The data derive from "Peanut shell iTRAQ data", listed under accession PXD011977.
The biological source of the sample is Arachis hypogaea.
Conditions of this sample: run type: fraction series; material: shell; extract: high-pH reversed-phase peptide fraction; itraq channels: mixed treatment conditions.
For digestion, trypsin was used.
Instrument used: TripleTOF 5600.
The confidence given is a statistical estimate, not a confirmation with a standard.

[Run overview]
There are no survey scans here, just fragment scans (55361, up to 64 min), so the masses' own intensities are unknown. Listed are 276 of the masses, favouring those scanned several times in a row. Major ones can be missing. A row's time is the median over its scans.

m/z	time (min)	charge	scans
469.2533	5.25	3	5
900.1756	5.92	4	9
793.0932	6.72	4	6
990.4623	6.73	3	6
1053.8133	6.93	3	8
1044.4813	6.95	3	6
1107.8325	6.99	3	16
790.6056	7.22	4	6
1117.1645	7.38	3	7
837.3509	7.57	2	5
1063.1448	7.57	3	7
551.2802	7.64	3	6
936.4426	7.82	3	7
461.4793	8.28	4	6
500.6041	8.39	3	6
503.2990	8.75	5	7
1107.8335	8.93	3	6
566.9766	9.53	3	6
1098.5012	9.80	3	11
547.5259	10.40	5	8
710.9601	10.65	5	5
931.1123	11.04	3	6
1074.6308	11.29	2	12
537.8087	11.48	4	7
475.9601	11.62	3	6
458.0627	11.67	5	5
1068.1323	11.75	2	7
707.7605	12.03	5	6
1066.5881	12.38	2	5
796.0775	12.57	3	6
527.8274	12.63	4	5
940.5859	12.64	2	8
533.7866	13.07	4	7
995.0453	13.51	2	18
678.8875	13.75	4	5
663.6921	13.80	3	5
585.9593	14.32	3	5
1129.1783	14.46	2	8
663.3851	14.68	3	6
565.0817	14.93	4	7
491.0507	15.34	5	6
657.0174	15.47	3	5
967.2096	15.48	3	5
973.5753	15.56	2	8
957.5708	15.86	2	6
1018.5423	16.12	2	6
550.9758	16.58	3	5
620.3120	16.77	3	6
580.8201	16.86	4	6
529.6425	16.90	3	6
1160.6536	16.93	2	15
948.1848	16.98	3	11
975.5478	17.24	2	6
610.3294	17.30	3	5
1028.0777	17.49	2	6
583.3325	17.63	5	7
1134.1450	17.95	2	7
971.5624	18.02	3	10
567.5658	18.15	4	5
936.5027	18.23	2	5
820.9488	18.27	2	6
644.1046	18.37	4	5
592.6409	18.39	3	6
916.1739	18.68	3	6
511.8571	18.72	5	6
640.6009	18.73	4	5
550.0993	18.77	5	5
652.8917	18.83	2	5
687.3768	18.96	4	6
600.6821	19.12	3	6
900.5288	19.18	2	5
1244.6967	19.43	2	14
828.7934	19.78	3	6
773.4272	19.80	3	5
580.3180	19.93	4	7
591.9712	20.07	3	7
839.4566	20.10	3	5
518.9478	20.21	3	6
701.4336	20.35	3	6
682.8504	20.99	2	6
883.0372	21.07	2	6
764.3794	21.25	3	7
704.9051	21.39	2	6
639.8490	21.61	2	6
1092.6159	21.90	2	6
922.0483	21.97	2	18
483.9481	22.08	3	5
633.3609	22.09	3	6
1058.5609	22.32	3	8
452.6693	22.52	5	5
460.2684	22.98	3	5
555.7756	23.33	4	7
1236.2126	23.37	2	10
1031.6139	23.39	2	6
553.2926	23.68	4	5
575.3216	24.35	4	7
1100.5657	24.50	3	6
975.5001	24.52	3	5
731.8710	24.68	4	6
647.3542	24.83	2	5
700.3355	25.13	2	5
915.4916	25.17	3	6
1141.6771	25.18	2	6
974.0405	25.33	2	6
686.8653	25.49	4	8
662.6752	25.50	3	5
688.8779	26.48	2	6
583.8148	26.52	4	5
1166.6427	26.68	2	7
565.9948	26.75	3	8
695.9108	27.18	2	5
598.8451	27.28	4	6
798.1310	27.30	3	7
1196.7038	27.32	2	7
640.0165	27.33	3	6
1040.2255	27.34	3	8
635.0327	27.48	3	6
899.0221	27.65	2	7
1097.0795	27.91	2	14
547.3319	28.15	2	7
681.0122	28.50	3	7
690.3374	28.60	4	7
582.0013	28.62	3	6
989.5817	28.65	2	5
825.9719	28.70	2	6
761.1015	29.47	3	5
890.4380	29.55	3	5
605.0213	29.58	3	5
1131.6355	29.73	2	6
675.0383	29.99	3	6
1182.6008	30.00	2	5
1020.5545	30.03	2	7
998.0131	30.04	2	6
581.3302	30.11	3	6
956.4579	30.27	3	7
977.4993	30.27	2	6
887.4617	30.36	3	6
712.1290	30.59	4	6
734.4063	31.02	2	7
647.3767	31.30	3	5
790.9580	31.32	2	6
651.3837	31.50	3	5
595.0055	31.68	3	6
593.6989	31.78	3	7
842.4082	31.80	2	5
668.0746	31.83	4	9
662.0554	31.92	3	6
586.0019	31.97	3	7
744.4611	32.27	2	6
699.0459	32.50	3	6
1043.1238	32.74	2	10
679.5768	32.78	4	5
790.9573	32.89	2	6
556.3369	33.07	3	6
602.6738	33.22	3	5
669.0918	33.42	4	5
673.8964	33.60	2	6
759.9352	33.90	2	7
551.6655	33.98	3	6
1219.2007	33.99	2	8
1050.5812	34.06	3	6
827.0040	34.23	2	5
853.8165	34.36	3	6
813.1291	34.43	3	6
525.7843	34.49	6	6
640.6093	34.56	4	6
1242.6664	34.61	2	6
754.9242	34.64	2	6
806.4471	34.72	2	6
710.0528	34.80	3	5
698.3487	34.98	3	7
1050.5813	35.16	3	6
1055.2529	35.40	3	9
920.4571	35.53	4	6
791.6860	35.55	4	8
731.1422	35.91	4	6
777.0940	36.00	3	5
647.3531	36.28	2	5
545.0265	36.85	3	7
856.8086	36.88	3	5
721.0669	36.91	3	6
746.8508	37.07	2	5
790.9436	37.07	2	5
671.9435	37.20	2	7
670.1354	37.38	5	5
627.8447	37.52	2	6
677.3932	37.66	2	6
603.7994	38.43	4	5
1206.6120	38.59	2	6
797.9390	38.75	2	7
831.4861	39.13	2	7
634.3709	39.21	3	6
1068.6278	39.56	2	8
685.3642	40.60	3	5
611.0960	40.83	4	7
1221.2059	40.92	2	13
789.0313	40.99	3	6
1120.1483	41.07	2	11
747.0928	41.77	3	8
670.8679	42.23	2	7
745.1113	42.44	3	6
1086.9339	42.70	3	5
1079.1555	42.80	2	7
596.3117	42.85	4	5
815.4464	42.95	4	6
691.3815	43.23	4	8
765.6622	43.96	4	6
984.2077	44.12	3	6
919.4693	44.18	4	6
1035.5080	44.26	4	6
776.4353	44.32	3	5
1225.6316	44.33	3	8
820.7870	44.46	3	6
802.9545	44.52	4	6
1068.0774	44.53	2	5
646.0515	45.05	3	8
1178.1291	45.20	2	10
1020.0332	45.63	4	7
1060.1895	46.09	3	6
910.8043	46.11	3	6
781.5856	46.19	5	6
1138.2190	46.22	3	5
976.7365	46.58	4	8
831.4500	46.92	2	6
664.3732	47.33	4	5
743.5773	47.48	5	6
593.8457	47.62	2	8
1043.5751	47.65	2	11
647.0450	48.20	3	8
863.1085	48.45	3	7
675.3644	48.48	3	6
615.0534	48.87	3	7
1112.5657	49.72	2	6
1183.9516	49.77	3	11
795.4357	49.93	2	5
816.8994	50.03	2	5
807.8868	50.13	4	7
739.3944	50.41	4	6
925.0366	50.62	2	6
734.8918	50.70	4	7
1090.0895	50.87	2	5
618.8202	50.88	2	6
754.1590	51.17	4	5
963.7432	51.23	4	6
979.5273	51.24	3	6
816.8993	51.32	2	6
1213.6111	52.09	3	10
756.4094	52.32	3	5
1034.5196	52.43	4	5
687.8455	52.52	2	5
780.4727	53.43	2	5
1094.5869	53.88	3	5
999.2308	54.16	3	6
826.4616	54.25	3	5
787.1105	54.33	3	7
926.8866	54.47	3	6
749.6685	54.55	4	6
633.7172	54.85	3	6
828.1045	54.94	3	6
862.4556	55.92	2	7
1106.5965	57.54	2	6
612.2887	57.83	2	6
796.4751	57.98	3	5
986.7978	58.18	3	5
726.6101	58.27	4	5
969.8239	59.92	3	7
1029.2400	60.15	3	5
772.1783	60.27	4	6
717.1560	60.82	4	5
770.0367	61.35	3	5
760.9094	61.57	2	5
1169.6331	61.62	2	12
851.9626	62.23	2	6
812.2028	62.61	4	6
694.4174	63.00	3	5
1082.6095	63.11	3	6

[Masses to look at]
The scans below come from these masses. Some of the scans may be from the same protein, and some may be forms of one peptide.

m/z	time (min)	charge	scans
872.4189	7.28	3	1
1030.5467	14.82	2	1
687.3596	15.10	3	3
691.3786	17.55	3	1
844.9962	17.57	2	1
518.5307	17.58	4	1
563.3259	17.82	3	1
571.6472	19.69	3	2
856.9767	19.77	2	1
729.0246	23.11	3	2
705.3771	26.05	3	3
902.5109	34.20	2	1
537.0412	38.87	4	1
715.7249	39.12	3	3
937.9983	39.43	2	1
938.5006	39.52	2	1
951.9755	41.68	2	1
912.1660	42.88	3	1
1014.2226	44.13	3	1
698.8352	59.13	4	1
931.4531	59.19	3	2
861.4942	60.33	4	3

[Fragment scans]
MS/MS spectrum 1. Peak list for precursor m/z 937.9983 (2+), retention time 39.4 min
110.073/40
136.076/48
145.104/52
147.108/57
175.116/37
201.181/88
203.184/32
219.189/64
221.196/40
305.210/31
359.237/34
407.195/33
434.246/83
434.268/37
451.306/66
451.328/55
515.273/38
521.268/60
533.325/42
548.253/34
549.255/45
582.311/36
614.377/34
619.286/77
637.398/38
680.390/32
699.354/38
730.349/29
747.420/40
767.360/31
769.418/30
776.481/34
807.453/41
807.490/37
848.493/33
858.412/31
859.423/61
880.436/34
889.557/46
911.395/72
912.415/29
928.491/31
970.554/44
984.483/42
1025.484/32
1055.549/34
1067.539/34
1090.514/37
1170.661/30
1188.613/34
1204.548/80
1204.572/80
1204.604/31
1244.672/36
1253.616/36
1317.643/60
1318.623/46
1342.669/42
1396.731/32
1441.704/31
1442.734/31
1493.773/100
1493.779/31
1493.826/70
Assigned peaks: 175.116 = y1 +R, 359.237 = y3 +AL, 1067.539 = y9, 1342.669 = y11 +FQ, 1441.704 = y12 +V, 533.325 = b2 +[iTRAQ8plex]-EV, 680.390 = b3 +F, 1055.549 = b6-NH3, 136.076 = imm Y, 305.210 = cleaved tag
Suggested sequence: [iTRAQ8plex]-EVFQYTESLDALR - highly likely
Protein: Helicase ATP-binding domain-containing protein (Ahy_B05g073772, A0A444YWX3)

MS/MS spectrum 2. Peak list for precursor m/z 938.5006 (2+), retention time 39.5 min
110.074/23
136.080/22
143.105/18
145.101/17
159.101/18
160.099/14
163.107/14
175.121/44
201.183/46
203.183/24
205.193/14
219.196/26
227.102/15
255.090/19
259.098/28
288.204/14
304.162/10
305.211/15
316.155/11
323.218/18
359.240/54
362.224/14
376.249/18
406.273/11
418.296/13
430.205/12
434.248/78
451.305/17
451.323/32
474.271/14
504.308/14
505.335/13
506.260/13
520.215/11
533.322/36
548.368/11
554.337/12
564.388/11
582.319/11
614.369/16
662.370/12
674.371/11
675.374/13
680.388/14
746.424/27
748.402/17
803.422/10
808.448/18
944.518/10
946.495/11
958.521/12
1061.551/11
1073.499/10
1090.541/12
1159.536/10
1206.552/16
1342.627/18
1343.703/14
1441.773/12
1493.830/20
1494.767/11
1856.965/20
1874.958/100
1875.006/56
Assigned peaks: 175.121 = y1 +R, 288.204 = y2 +L, 359.240 = y3 +A, 474.271 = y4 +D, 674.371 = y6 +SL, 803.422 = y7 +E, 434.248 = b1 +[iTRAQ8plex]-E, 533.322 = b2 +V, 680.388 = b3 +F, 808.448 = b4 +Q, 662.370 = b3-H2O, 505.335 = a2, 305.211 = cleaved tag, 675.374 = y6+i
Suggested sequence: [iTRAQ8plex]-EVFQYTESLDALR isolated at M+1 - almost certain
Protein: Helicase ATP-binding domain-containing protein (Ahy_B05g073772, A0A444YWX3)

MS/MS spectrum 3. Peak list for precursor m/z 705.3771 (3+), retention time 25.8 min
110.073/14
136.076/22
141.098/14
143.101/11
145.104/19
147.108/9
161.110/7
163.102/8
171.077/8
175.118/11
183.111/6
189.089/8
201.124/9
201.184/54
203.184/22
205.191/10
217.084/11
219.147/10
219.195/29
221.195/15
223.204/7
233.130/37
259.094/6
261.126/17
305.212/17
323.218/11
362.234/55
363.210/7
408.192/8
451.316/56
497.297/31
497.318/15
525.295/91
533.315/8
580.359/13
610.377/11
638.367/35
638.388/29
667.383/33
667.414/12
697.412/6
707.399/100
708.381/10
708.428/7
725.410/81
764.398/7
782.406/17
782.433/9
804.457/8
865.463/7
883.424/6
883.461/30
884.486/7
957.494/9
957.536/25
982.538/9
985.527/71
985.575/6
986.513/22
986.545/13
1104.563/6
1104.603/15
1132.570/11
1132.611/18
Assigned peaks: 451.316 = y1 +K[iTRAQ8plex], 580.359 = y2 +E, 667.383 = y3 +S, 782.433 = y4 +D, 883.461 = y5 +T, 982.538 = y6 +V, 362.234 = b1 +[iTRAQ8plex]-G, 525.295 = b2 +Y, 638.388 = b3 +I, 725.410 = b4 +S, 985.527 = b6 +PY, 1132.611 = b7 +F, 764.398 = y4-H2O, 865.463 = y5-H2O, 707.399 = b4-H2O, 804.457 = b5-H2O, 497.297 = a2, 610.377 = a3, 697.412 = a4, 957.536 = a6, 1104.603 = a7, 183.111 = int IS-H2O, 201.124 = int IS, 408.192 = int PYF, 136.076 = imm Y, 305.212 = cleaved tag
Suggested sequence: [iTRAQ8plex]-GYISPYFVTDSEK[iTRAQ8plex] - almost certain
Protein: RuBisCO large subunit-binding protein subunit beta (Ahy_A07g036958, A0A445CHG7)

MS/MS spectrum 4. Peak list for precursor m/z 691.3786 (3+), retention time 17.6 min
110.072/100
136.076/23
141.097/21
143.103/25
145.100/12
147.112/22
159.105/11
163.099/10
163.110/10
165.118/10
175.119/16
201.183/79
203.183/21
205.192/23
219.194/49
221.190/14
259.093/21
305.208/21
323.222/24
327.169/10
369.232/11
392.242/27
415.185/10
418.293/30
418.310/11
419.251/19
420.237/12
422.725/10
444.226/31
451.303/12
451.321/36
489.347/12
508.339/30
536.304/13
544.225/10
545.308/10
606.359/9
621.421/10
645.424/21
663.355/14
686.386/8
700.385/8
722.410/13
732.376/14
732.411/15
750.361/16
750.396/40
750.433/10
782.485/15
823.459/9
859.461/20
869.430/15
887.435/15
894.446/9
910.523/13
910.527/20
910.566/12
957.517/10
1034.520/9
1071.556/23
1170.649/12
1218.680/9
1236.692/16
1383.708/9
Assigned peaks: 451.321 = y1 +K[iTRAQ8plex], 392.242 = b1 +[iTRAQ8plex]-S, 663.355 = b4 +VDG, 750.396 = b5 +S, 887.435 = b6 +H, 444.226 = b6^2, 1034.520 = b7 +F, 732.376 = b5-H2O, 869.430 = b6-H2O, 110.072 = imm H, 305.208 = cleaved tag
Suggested sequence: [iTRAQ8plex]-SVDGSHFLTGSLDK[iTRAQ8plex] isolated at M+1 - more likely than not
Protein: Eukaryotic translation initiation factor 3 subunit I (Ahy_B03g061977, A0A444ZSN4), if the peptide is right

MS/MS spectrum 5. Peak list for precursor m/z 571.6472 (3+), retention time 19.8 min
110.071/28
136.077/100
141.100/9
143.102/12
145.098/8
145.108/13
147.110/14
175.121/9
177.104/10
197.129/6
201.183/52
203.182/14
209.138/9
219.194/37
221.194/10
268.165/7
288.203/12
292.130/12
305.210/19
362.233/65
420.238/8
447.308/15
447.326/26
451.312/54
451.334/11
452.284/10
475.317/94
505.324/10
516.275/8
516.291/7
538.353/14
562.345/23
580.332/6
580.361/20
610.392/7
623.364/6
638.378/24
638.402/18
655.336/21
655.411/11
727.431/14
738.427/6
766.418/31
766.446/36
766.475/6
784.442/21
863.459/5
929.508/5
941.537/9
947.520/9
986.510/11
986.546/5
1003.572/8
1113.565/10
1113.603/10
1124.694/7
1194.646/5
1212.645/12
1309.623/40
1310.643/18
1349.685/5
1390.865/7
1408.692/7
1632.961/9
Assigned peaks: 451.312 = y1 +K[iTRAQ8plex], 580.361 = y2 +E, 727.431 = y3 +F, 784.442 = y4 +G, 947.520 = y5 +Y, 362.233 = b1 +[iTRAQ8plex]-G, 475.317 = b2 +I, 638.378 = b3 +Y, 766.446 = b4 +Q, 929.508 = b5 +Y, 986.510 = b6 +G, 562.345 = y2-H2O, 447.326 = a2, 610.392 = a3, 292.130 = int YQ, 136.077 = imm Y, 305.210 = cleaved tag
Suggested sequence: [iTRAQ8plex]-GIYQYGFEK[iTRAQ8plex] - almost certain
Protein: RNA helicase (Ahy_B04g070458, A0A444ZH12)

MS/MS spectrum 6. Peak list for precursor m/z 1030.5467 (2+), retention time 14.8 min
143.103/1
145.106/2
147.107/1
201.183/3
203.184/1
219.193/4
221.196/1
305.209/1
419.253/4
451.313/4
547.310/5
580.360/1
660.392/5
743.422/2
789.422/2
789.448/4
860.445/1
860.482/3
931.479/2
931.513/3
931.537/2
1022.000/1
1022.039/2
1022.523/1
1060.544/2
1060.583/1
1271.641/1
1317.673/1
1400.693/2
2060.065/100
Assigned peaks: 451.313 = y1 +K[iTRAQ8plex], 580.360 = y2 +E, 743.422 = y3 +Y, 1271.641 = y8, 1400.693 = y9 +E, 419.253 = b1 +[iTRAQ8plex]-N, 547.310 = b2 +Q, 660.392 = b3 +I, 789.448 = b4 +E, 860.482 = b5 +A, 931.513 = b6 +A, 1060.544 = b7 +E, 1317.673 = b9 +QE, 1022.039 = precursor-NH3^2, 2060.065 = precursor
Suggested sequence: [iTRAQ8plex]-NQIEAAEQEYEK[iTRAQ8plex] - almost certain
Protein: RuBisCO large subunit-binding protein subunit beta (Ahy_A07g036958, A0A445CHG7)

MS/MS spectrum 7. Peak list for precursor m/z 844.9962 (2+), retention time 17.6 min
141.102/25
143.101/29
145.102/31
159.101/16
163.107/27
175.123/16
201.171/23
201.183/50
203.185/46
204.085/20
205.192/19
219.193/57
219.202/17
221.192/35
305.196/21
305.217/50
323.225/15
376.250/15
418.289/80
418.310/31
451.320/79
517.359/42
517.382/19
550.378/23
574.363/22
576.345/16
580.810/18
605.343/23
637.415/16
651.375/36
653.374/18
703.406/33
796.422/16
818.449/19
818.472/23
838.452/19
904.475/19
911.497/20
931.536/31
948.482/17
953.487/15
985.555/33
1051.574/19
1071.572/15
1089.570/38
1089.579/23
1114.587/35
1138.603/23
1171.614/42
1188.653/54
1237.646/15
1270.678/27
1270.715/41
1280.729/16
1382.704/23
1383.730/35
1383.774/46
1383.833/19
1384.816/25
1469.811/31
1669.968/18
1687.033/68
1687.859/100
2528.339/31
Assigned peaks: 451.320 = y1 +K[iTRAQ8plex], 550.378 = y2 +V, 637.415 = y3 +S, 985.555 = y6 +SNF, 1114.587 = y7 +E, 1171.614 = y8 +G, 1270.678 = y9 +V, 418.289 = b1 +[iTRAQ8plex]-I, 517.359 = b2 +V, 1051.574 = b7, 1138.603 = b8 +S, 1237.646 = b9 +V
Suggested sequence: [iTRAQ8plex]-IVGESNFSVK[iTRAQ8plex] isolated at M+1 - almost certain
Protein: Probable bifunctional methylthioribulose-1-phosphate dehydratase/enolase-phosphatase E1 (Ahy_B08g092587, A0A444Y4A9)

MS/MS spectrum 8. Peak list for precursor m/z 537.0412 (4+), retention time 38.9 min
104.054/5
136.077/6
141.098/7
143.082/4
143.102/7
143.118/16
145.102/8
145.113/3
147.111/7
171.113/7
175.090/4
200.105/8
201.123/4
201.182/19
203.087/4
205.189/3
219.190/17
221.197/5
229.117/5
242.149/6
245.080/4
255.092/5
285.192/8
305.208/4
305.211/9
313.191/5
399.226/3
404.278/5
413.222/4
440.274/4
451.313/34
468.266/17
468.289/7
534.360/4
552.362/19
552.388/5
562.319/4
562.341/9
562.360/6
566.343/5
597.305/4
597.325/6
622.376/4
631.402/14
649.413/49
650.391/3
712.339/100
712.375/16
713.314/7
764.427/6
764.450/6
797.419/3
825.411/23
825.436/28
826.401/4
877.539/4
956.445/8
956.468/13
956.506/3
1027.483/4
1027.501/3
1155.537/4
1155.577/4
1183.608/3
Assigned peaks: 451.313 = y1 +K[iTRAQ8plex], 552.362 = y2 +T, 649.413 = y3 +P, 764.450 = y4 +D, 877.539 = y5 +I, 597.325 = b2 +[iTRAQ8plex]-YE, 712.339 = b3 +D, 825.436 = b4 +L, 956.468 = b5 +M, 1027.501 = b6 +A, 1155.577 = b8 +AG, 534.360 = y2-H2O, 631.402 = y3-H2O, 440.274 = a1, 143.082 = int AA, 143.118 = int GI-CO, 171.113 = int GI, 200.105 = int AAG, 201.123 = int DL-CO, 229.117 = int DL, 242.149 = int AGI, 399.226 = int GIID, 104.054 = imm M, 136.077 = imm Y, 305.211 = cleaved tag
Suggested sequence: [iTRAQ8plex]-YEDLMAAGIIDPTK[iTRAQ8plex] - almost certain
Protein: RuBisCO large subunit-binding protein subunit beta (Ahy_A07g036958, A0A445CHG7)

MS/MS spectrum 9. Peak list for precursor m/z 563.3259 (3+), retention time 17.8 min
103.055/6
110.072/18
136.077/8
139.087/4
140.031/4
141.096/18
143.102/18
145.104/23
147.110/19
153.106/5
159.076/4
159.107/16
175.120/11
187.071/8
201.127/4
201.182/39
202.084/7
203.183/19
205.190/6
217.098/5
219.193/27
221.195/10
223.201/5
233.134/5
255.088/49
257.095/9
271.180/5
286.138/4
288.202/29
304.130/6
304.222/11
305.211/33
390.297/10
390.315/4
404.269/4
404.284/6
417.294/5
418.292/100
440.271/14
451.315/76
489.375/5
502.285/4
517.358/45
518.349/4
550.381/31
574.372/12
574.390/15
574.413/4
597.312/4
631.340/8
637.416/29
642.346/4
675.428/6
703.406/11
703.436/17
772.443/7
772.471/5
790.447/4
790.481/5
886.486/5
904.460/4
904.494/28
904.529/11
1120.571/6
Assigned peaks: 451.315 = y1 +K[iTRAQ8plex], 550.381 = y2 +V, 637.416 = y3 +S, 418.292 = b1 +[iTRAQ8plex]-I, 517.358 = b2 +V, 574.390 = b3 +G, 703.436 = b4 +E, 790.447 = b5 +S, 904.494 = b6 +N, 772.443 = b5-H2O, 886.486 = b6-H2O, 1120.571 = b8-H2O, 390.297 = a1, 489.375 = a2, 675.428 = a4, 286.138 = int VGE, 305.211 = cleaved tag
Suggested sequence: [iTRAQ8plex]-IVGESNFSVK[iTRAQ8plex] - almost certain
Protein: Probable bifunctional methylthioribulose-1-phosphate dehydratase/enolase-phosphatase E1 (Ahy_B08g092587, A0A444Y4A9)

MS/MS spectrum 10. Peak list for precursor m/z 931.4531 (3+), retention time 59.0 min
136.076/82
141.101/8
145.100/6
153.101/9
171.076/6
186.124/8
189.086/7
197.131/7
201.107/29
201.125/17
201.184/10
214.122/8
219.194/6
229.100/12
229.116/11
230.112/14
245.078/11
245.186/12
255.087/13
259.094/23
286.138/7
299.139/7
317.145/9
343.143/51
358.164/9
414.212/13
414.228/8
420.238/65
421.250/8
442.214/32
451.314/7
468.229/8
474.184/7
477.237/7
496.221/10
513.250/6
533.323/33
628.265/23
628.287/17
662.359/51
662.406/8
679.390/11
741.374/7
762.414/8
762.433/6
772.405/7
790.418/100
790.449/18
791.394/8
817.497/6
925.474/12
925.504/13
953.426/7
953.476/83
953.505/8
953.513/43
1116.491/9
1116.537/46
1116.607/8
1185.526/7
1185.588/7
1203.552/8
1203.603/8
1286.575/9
Assigned peaks: 245.186 = y2 +LI, 420.238 = b1 +[iTRAQ8plex]-D, 533.323 = b2 +I, 662.359 = b3 +E, 790.418 = b4 +Q, 953.476 = b5 +Y, 1116.537 = b6 +Y, 1203.603 = b7 +S, 772.405 = b4-H2O, 1185.588 = b7-H2O, 171.076 = int ST-H2O, 189.086 = int ST, 229.100 = int MP, 229.116 = int ID, 230.112 = int TQ, 286.138 = int VAD, 317.145 = int STQ, 343.143 = int PMN, 474.184 = int MPMN, 136.076 = imm Y
Suggested sequence: [iTRAQ8plex]-DIEQYYSTQIDEMPMNVADLI - highly likely
Protein: RNA helicase (Ahy_B04g070458, A0A444ZH12)

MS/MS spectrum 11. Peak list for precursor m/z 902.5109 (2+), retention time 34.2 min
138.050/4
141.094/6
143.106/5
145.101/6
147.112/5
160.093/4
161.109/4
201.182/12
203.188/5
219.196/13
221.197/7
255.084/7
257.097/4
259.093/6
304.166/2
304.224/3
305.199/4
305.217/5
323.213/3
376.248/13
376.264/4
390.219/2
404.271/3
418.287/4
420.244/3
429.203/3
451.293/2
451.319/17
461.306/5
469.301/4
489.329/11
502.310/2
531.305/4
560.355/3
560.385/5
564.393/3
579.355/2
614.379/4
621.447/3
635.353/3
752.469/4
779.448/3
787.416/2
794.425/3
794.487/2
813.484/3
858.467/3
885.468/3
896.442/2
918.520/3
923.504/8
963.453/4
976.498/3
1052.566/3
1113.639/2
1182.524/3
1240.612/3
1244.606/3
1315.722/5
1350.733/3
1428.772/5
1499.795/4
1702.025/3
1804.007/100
Assigned peaks: 451.319 = y1 +K[iTRAQ8plex], 564.393 = y2 +I, 752.469 = y4 +MG, 1428.772 = y10, 376.248 = b1 +[iTRAQ8plex]-A, 489.329 = b2 +I, 794.487 = b5 +ASF, 923.504 = b6 +E, 1052.566 = b7 +E, 1240.612 = b9 +MG, 1804.007 = precursor
Suggested sequence: [iTRAQ8plex]-AIASFEEMGIK[iTRAQ8plex] - almost certain
Protein: RNA helicase (Ahy_B04g070458, A0A444ZH12)

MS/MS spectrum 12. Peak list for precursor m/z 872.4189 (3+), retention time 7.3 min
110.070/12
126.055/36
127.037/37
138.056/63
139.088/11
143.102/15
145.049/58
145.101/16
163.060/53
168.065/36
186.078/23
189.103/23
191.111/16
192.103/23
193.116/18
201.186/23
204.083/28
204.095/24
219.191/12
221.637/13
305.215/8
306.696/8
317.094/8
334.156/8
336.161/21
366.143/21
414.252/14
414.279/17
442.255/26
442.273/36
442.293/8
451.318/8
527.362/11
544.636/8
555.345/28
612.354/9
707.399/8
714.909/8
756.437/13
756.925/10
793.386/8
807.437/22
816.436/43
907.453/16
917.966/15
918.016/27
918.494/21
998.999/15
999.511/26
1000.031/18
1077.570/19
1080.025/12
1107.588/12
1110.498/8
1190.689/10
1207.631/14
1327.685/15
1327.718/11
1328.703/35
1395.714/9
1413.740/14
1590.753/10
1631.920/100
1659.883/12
Assigned peaks: 1413.740 = b9, 793.386 = b11^2 +DG, 1395.714 = b9-H2O, 110.070 = imm H, 305.215 = cleaved tag
Suggested sequence: [iTRAQ8plex]-DHDRSDRINDGDRPESSPSR - less likely

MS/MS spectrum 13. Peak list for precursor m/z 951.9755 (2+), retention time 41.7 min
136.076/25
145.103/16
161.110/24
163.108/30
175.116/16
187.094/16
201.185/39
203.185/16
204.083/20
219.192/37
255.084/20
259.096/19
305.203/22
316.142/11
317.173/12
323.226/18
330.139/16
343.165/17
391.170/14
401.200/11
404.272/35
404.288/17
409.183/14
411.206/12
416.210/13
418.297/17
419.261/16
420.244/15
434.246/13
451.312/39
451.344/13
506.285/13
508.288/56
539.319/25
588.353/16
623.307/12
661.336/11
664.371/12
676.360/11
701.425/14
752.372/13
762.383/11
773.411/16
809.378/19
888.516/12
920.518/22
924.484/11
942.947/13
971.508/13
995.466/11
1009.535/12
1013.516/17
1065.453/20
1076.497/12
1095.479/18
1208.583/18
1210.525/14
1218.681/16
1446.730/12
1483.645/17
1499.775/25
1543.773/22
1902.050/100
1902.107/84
Assigned peaks: 175.116 = y1 +R, 419.261 = b1 +[iTRAQ8plex]-N
Suggested sequence: [iTRAQ8plex]-NASDFELEVAFSNR - less likely
Protein: TH1 domain-containing protein (Ahy_A06g030095, A0A445CVB1), if the peptide is right

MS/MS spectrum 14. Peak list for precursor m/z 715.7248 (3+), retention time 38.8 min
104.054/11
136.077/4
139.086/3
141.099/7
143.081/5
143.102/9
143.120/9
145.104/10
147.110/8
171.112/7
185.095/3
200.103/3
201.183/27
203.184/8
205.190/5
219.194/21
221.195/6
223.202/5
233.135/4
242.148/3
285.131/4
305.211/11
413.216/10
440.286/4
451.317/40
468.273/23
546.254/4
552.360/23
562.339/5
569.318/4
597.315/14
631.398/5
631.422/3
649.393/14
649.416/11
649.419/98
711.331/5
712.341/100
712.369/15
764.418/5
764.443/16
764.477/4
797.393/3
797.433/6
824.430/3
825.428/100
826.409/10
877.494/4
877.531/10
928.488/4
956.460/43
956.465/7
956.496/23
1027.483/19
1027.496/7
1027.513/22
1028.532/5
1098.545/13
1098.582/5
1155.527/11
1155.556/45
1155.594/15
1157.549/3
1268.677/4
The same neutral mass as scan 8, in a different charge state and at about the same time. Recurring here: that scan's b5, b6, b8, y1, y2, y3, y4 and y5.
Assigned peaks: 451.317 = y1 +K[iTRAQ8plex], 552.360 = y2 +T, 649.419 = y3 +P, 764.443 = y4 +D, 877.531 = y5 +I, 468.273 = b1 +[iTRAQ8plex]-Y, 597.315 = b2 +E, 712.341 = b3 +D, 825.428 = b4 +L, 956.465 = b5 +M, 1027.513 = b6 +A, 1098.545 = b7 +A, 1155.556 = b8 +G, 631.398 = y3-H2O, 440.286 = a1, 569.318 = a2, 797.433 = a4, 143.081 = int AA, 171.112 = int GI, 200.103 = int AAG, 242.148 = int AGI, 104.054 = imm M, 136.077 = imm Y, 305.211 = cleaved tag
Suggested sequence: [iTRAQ8plex]-YEDLMAAGIIDPTK[iTRAQ8plex] - almost certain
Protein: RuBisCO large subunit-binding protein subunit beta (Ahy_A07g036958, A0A445CHG7)

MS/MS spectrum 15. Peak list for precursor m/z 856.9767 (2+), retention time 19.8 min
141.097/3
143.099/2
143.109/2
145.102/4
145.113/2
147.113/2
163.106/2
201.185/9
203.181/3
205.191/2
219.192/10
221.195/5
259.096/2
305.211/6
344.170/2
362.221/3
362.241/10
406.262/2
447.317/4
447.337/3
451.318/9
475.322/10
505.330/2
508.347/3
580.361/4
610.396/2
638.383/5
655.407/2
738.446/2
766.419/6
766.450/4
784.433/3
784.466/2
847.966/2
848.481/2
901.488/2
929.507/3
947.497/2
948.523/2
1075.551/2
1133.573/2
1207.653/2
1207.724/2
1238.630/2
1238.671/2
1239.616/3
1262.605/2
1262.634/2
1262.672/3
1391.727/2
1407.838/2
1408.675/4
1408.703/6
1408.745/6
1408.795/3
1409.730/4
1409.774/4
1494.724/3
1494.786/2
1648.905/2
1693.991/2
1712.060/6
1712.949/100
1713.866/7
Same neutral mass as scan 5, in a different charge state and at about the same time. Recurring here: that scan's b1, b2, b3, b4, b5, y1 and y2.
Assigned peaks: 451.318 = y1 +K[iTRAQ8plex], 580.361 = y2 +E, 784.466 = y4 +GF, 947.497 = y5 +Y, 1075.551 = y6 +Q, 1238.630 = y7 +Y, 362.241 = b1 +[iTRAQ8plex]-G, 475.322 = b2 +I, 638.383 = b3 +Y, 766.450 = b4 +Q, 929.507 = b5 +Y, 1133.573 = b7 +GF, 1262.634 = b8 +E, 447.317 = a2, 610.396 = a3, 738.446 = a4, 847.966 = precursor-H2O^2, 848.481 = precursor-NH3^2, 1712.949 = precursor, 305.211 = cleaved tag
Suggested sequence: [iTRAQ8plex]-GIYQYGFEK[iTRAQ8plex] - almost certain
Protein: RNA helicase (Ahy_B04g070458, A0A444ZH12)

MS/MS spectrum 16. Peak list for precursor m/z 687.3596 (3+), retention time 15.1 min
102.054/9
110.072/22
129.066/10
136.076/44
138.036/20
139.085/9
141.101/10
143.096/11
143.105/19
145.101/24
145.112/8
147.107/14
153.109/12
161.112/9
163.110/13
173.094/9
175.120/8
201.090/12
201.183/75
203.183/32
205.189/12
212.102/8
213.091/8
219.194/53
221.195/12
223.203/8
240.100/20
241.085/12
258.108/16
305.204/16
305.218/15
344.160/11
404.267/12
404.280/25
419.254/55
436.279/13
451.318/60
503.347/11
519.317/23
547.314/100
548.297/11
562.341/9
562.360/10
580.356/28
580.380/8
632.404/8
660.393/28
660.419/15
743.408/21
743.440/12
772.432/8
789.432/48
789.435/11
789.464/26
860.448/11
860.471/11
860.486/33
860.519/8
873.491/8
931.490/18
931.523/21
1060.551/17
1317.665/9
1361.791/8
The same neutral mass as scan 6, at another charge and at about the same time. Recurring here: that scan's b4, b5, b6, b7, b9, y1, y2 and y3.
Assigned peaks: 451.318 = y1 +K[iTRAQ8plex], 580.356 = y2 +E, 743.408 = y3 +Y, 419.254 = b1 +[iTRAQ8plex]-N, 547.314 = b2 +Q, 660.393 = b3 +I, 789.435 = b4 +E, 860.471 = b5 +A, 931.523 = b6 +A, 1060.551 = b7 +E, 1317.665 = b9 +QE, 562.341 = y2-H2O, 519.317 = a2, 632.404 = a3, 102.054 = imm E, 136.076 = imm Y
Suggested sequence: [iTRAQ8plex]-NQIEAAEQEYEK[iTRAQ8plex] - almost certain
Protein: RuBisCO large subunit-binding protein subunit beta (Ahy_A07g036958, A0A445CHG7)

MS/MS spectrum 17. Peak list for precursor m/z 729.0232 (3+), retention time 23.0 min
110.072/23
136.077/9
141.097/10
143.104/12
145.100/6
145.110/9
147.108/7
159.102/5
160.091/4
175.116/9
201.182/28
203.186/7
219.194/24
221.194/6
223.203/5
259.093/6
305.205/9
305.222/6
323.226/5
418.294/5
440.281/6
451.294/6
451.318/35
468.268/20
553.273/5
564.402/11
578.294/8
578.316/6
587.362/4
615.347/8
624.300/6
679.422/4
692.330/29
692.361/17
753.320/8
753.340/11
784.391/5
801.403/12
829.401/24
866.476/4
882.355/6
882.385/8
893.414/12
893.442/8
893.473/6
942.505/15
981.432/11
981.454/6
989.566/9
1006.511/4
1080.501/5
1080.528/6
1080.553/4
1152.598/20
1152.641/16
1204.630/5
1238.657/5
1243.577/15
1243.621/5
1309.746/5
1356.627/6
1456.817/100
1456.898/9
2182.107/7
Assigned peaks: 175.116 = y1 +R, 753.340 = y6, 882.385 = y7 +E, 981.454 = y8 +V, 1080.501 = y9 +V, 1243.577 = y10 +Y, 578.316 = b3 +[iTRAQ8plex]-SAD, 692.361 = b4 +N, 829.401 = b5 +H, 942.505 = b6 +L, 553.273 = b7^2 +Y, 1204.630 = b8 +V, 110.072 = imm H, 136.077 = imm Y
Suggested sequence: [iTRAQ8plex]-SADNHLYVVEGMQFDR - almost certain
Protein: RuBisCO large subunit-binding protein subunit beta (Ahy_A07g036958, A0A445CHG7)

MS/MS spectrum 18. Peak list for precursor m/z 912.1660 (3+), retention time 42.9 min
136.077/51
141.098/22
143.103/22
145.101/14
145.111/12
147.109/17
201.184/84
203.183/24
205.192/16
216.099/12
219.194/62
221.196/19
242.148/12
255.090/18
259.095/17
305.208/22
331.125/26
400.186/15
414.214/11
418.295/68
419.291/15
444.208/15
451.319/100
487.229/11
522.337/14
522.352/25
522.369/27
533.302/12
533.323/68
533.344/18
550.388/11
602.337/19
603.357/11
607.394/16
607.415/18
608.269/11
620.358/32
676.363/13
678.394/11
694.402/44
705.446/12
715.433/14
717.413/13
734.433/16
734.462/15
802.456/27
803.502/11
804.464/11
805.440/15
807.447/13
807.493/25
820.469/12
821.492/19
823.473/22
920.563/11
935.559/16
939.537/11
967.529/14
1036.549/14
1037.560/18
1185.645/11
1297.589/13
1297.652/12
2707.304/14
Assigned peaks: 451.319 = y1 +K[iTRAQ8plex], 550.388 = y2 +V, 607.415 = y3 +G, 807.493 = y5 +AE, 920.563 = y6 +I, 216.099 = b2 +TN, 331.125 = b3 +D, 444.208 = b4 +L
Suggested sequence: TNDLAGDGTTTSVVLAQGLIAEGVK[iTRAQ8plex] - highly likely
Protein: RuBisCO large subunit-binding protein subunit beta (Ahy_A07g036958, A0A445CHG7)

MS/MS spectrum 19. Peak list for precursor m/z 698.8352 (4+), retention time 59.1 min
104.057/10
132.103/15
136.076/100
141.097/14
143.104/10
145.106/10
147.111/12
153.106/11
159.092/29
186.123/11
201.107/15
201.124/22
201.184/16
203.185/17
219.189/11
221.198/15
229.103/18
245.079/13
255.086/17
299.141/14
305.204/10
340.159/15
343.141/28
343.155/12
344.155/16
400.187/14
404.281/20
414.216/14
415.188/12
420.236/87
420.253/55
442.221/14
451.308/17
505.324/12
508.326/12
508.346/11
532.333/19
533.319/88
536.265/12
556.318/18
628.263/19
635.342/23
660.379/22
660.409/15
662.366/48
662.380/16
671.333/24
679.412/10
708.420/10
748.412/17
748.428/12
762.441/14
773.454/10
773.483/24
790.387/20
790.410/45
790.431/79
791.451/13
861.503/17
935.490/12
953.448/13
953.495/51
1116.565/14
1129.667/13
Same neutral mass as scan 10, at another charge and at about the same time. Recurring here: scan 10's b1, b2, b3, b4 and b5.
Assigned peaks: 132.103 = y1 +I, 420.236 = b1 +[iTRAQ8plex]-D, 533.319 = b2 +I, 662.366 = b3 +E, 790.431 = b4 +Q, 953.495 = b5 +Y, 1116.565 = b6 +Y, 935.490 = b5-H2O, 505.324 = a2, 762.441 = a4, 400.187 = int NVAD, 136.076 = imm Y
Suggested sequence: [iTRAQ8plex]-DIEQYYSTQIDEMPMNVADLI - highly likely
Protein: RNA helicase (Ahy_B04g070458, A0A444ZH12)

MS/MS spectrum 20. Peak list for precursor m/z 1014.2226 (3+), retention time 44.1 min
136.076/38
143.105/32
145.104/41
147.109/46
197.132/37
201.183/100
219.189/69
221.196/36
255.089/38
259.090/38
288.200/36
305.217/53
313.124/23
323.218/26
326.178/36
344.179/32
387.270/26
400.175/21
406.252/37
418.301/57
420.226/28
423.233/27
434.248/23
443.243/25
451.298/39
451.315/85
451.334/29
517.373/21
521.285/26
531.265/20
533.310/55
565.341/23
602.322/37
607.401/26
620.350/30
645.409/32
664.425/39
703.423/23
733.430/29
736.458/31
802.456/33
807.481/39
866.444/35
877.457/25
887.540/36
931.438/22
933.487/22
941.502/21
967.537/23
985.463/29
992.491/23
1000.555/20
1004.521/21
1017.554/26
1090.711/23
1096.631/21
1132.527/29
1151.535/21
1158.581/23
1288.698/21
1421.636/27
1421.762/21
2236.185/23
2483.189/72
Assigned peaks: 451.315 = y1 +K[iTRAQ8plex], 607.401 = y3 +GV, 736.458 = y4 +E, 807.481 = y5 +A, 521.285 = b2 +[iTRAQ8plex]-TN[Deamidated], 877.457 = b6, 992.491 = b7 +D, 1132.527 = b9-H2O
Suggested sequence: [iTRAQ8plex]-TN[Deamidated]DLAGDGTTTSVVLAQGLIAEGVK[iTRAQ8plex] isolated at M+1 - more likely than not; else [iTRAQ8plex]-TN[Deamidated]DLAGDGTTTSVVLAQ[Deamidated]GLIAEGVK[iTRAQ8plex] - less likely
Either deamidation, or the instrument picked a heavier isotope.
Protein: RuBisCO large subunit-binding protein subunit beta (Ahy_A07g036958, A0A445CHG7)

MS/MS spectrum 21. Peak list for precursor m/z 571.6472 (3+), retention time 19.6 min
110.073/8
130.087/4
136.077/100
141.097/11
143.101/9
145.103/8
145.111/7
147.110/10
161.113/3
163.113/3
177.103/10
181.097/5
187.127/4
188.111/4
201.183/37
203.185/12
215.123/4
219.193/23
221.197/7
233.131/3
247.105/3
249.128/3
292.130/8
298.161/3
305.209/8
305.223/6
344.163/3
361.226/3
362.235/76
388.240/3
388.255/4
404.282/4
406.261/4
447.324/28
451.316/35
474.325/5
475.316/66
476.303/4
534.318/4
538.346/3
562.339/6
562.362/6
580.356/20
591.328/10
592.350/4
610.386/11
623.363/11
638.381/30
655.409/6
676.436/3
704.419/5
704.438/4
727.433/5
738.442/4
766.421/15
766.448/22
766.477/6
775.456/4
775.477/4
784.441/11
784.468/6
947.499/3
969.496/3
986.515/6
The same precursor as scan 5 and at about the same time. The peaks in common include that scan's b3, b4, b6, y1, y2, y3, y4 and y5.
Assigned peaks: 451.316 = y1 +K[iTRAQ8plex], 580.356 = y2 +E, 727.433 = y3 +F, 784.441 = y4 +G, 947.499 = y5 +Y, 362.235 = b1 +[iTRAQ8plex]-G, 475.316 = b2 +I, 638.381 = b3 +Y, 766.448 = b4 +Q, 986.515 = b6 +YG, 562.339 = y2-H2O, 969.496 = b6-NH3, 447.324 = a2, 610.386 = a3, 738.442 = a4, 292.130 = int YQ, 136.077 = imm Y, 305.209 = cleaved tag
Suggested sequence: [iTRAQ8plex]-GIYQYGFEK[iTRAQ8plex] - almost certain
Protein: RNA helicase (Ahy_B04g070458, A0A444ZH12)

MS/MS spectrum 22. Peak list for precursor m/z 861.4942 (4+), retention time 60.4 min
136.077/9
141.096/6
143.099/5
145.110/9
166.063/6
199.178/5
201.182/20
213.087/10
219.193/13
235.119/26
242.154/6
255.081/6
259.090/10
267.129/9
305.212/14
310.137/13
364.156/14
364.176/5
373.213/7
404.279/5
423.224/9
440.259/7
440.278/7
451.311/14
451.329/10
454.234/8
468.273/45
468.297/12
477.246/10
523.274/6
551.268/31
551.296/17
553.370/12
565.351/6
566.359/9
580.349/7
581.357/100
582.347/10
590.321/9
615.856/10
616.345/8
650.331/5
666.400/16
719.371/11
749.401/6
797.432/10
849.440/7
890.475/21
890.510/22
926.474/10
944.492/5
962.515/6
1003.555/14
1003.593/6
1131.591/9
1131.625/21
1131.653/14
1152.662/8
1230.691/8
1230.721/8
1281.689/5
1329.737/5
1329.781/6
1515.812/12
Assigned peaks: 451.311 = y1 +K[iTRAQ8plex], 565.351 = y2 +N, 666.400 = y3 +T, 797.432 = y4 +M, 926.474 = y5 +E, 1152.662 = y7 +IL, 1281.689 = y8 +E, 1515.812 = y10 +PH, 944.492 = y14^2, 468.273 = b1 +[iTRAQ8plex]-Y, 581.357 = b2 +L, 890.475 = b5 +PPD, 1003.593 = b6 +L, 1131.625 = b7 +Q, 1230.691 = b8 +V, 1329.781 = b9 +V, 749.401 = y10-H2O^2, 440.278 = a1, 553.370 = a2, 213.087 = int PD, 310.137 = int PPD, 364.156 = int PHE, 590.321 = int PHEIL, 136.077 = imm Y, 305.212 = cleaved tag
Suggested sequence: [iTRAQ8plex]-YLPPDLQVVLISATLPHEILEMTNK[iTRAQ8plex] - almost certain
Protein: RNA helicase (Ahy_B04g070458, A0A444ZH12)

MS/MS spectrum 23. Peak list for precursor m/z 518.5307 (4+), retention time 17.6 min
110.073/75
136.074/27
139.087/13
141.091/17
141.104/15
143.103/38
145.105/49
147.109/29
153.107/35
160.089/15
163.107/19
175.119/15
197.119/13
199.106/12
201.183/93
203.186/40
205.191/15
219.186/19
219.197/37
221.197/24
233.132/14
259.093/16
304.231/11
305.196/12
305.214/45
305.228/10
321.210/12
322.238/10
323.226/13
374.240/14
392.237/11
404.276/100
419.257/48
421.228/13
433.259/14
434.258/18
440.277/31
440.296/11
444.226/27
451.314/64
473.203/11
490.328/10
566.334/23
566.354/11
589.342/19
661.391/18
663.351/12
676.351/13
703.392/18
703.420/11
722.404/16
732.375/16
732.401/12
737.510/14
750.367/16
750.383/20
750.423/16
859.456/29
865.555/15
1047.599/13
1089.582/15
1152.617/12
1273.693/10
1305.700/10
Assigned peaks: 451.314 = y1 +K[iTRAQ8plex], 566.354 = y2 +D, 392.237 = b1 +[iTRAQ8plex]-S, 663.351 = b4 +VDG, 750.383 = b5 +S, 444.226 = b6^2 +H, 1305.700 = b10, 732.375 = b5-H2O, 110.073 = imm H
Suggested sequence: [iTRAQ8plex]-SVDGSHFLTGSLDK[iTRAQ8plex] - highly likely
Protein: Eukaryotic translation initiation factor 3 subunit I (Ahy_B03g061977, A0A444ZSN4)

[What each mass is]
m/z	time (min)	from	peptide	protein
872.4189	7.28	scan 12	[iTRAQ8plex]-DHDRSDRINDGDRPESSPSR (only a guess)	-
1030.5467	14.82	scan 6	[iTRAQ8plex]-NQIEAAEQEYEK[iTRAQ8plex]	RuBisCO large subunit-binding protein subunit beta (A0A445CHG7)
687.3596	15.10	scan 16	[iTRAQ8plex]-NQIEAAEQEYEK[iTRAQ8plex]	RuBisCO large subunit-binding protein subunit beta (A0A445CHG7)
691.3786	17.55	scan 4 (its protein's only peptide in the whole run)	[iTRAQ8plex]-SVDGSHFLTGSLDK[iTRAQ8plex] isolated at M+1 (uncertain)	Eukaryotic translation initiation factor 3 subunit I (A0A444ZSN4), if the peptide is right (rests on one peptide)
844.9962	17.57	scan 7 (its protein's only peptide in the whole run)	[iTRAQ8plex]-IVGESNFSVK[iTRAQ8plex] isolated at M+1	Probable bifunctional methylthioribulose-1-phosphate dehydratase/enolase-phosphatase E1 (A0A444Y4A9) (rests on one peptide)
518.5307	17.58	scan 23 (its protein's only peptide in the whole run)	[iTRAQ8plex]-SVDGSHFLTGSLDK[iTRAQ8plex]	Eukaryotic translation initiation factor 3 subunit I (A0A444ZSN4) (rests on one peptide)
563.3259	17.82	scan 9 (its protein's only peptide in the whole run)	[iTRAQ8plex]-IVGESNFSVK[iTRAQ8plex]	Probable bifunctional methylthioribulose-1-phosphate dehydratase/enolase-phosphatase E1 (A0A444Y4A9) (rests on one peptide)
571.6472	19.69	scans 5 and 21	[iTRAQ8plex]-GIYQYGFEK[iTRAQ8plex]	RNA helicase (A0A444ZH12)
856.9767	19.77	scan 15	[iTRAQ8plex]-GIYQYGFEK[iTRAQ8plex]	RNA helicase (A0A444ZH12)
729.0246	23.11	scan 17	[iTRAQ8plex]-SADNHLYVVEGMQFDR	RuBisCO large subunit-binding protein subunit beta (A0A445CHG7)
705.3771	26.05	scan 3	[iTRAQ8plex]-GYISPYFVTDSEK[iTRAQ8plex]	RuBisCO large subunit-binding protein subunit beta (A0A445CHG7)
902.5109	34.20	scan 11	[iTRAQ8plex]-AIASFEEMGIK[iTRAQ8plex]	RNA helicase (A0A444ZH12)
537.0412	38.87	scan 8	[iTRAQ8plex]-YEDLMAAGIIDPTK[iTRAQ8plex]	RuBisCO large subunit-binding protein subunit beta (A0A445CHG7)
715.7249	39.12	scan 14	[iTRAQ8plex]-YEDLMAAGIIDPTK[iTRAQ8plex]	RuBisCO large subunit-binding protein subunit beta (A0A445CHG7)
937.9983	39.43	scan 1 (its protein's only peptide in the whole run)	[iTRAQ8plex]-EVFQYTESLDALR	Helicase ATP-binding domain-containing protein (A0A444YWX3) (rests on one peptide)
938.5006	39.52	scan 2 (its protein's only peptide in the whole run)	[iTRAQ8plex]-EVFQYTESLDALR isolated at M+1	Helicase ATP-binding domain-containing protein (A0A444YWX3) (rests on one peptide)
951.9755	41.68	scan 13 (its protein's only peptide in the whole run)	[iTRAQ8plex]-NASDFELEVAFSNR (only a guess)	TH1 domain-containing protein (A0A445CVB1), if the peptide is right (rests on one peptide)
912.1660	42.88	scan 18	TNDLAGDGTTTSVVLAQGLIAEGVK[iTRAQ8plex]	RuBisCO large subunit-binding protein subunit beta (A0A445CHG7)
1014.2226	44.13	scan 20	[iTRAQ8plex]-TN[Deamidated]DLAGDGTTTSVVLAQGLIAEGVK[iTRAQ8plex] isolated at M+1 (uncertain)	RuBisCO large subunit-binding protein subunit beta (A0A445CHG7)
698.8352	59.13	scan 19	[iTRAQ8plex]-DIEQYYSTQIDEMPMNVADLI	RNA helicase (A0A444ZH12)
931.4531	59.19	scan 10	[iTRAQ8plex]-DIEQYYSTQIDEMPMNVADLI	RNA helicase (A0A444ZH12)
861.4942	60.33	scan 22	[iTRAQ8plex]-YLPPDLQVVLISATLPHEILEMTNK[iTRAQ8plex]	RNA helicase (A0A444ZH12)

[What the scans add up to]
- Scans 3, 6, 8, 14, 16, 17, 18 and 20: 5 peptides of RuBisCO large subunit-binding protein subunit beta (Ahy_A07g036958, A0A445CHG7). These scans cover residues 138-162, 238-266, 407-418 and 544-557 of its 602 residues.
- Scans 5, 10, 11, 15, 19, 21 and 22: 4 peptides of RNA helicase (Ahy_B04g070458, A0A444ZH12). These scans cover residues 31-41, 47-55, 202-226 and 388-408 of its 408 residues.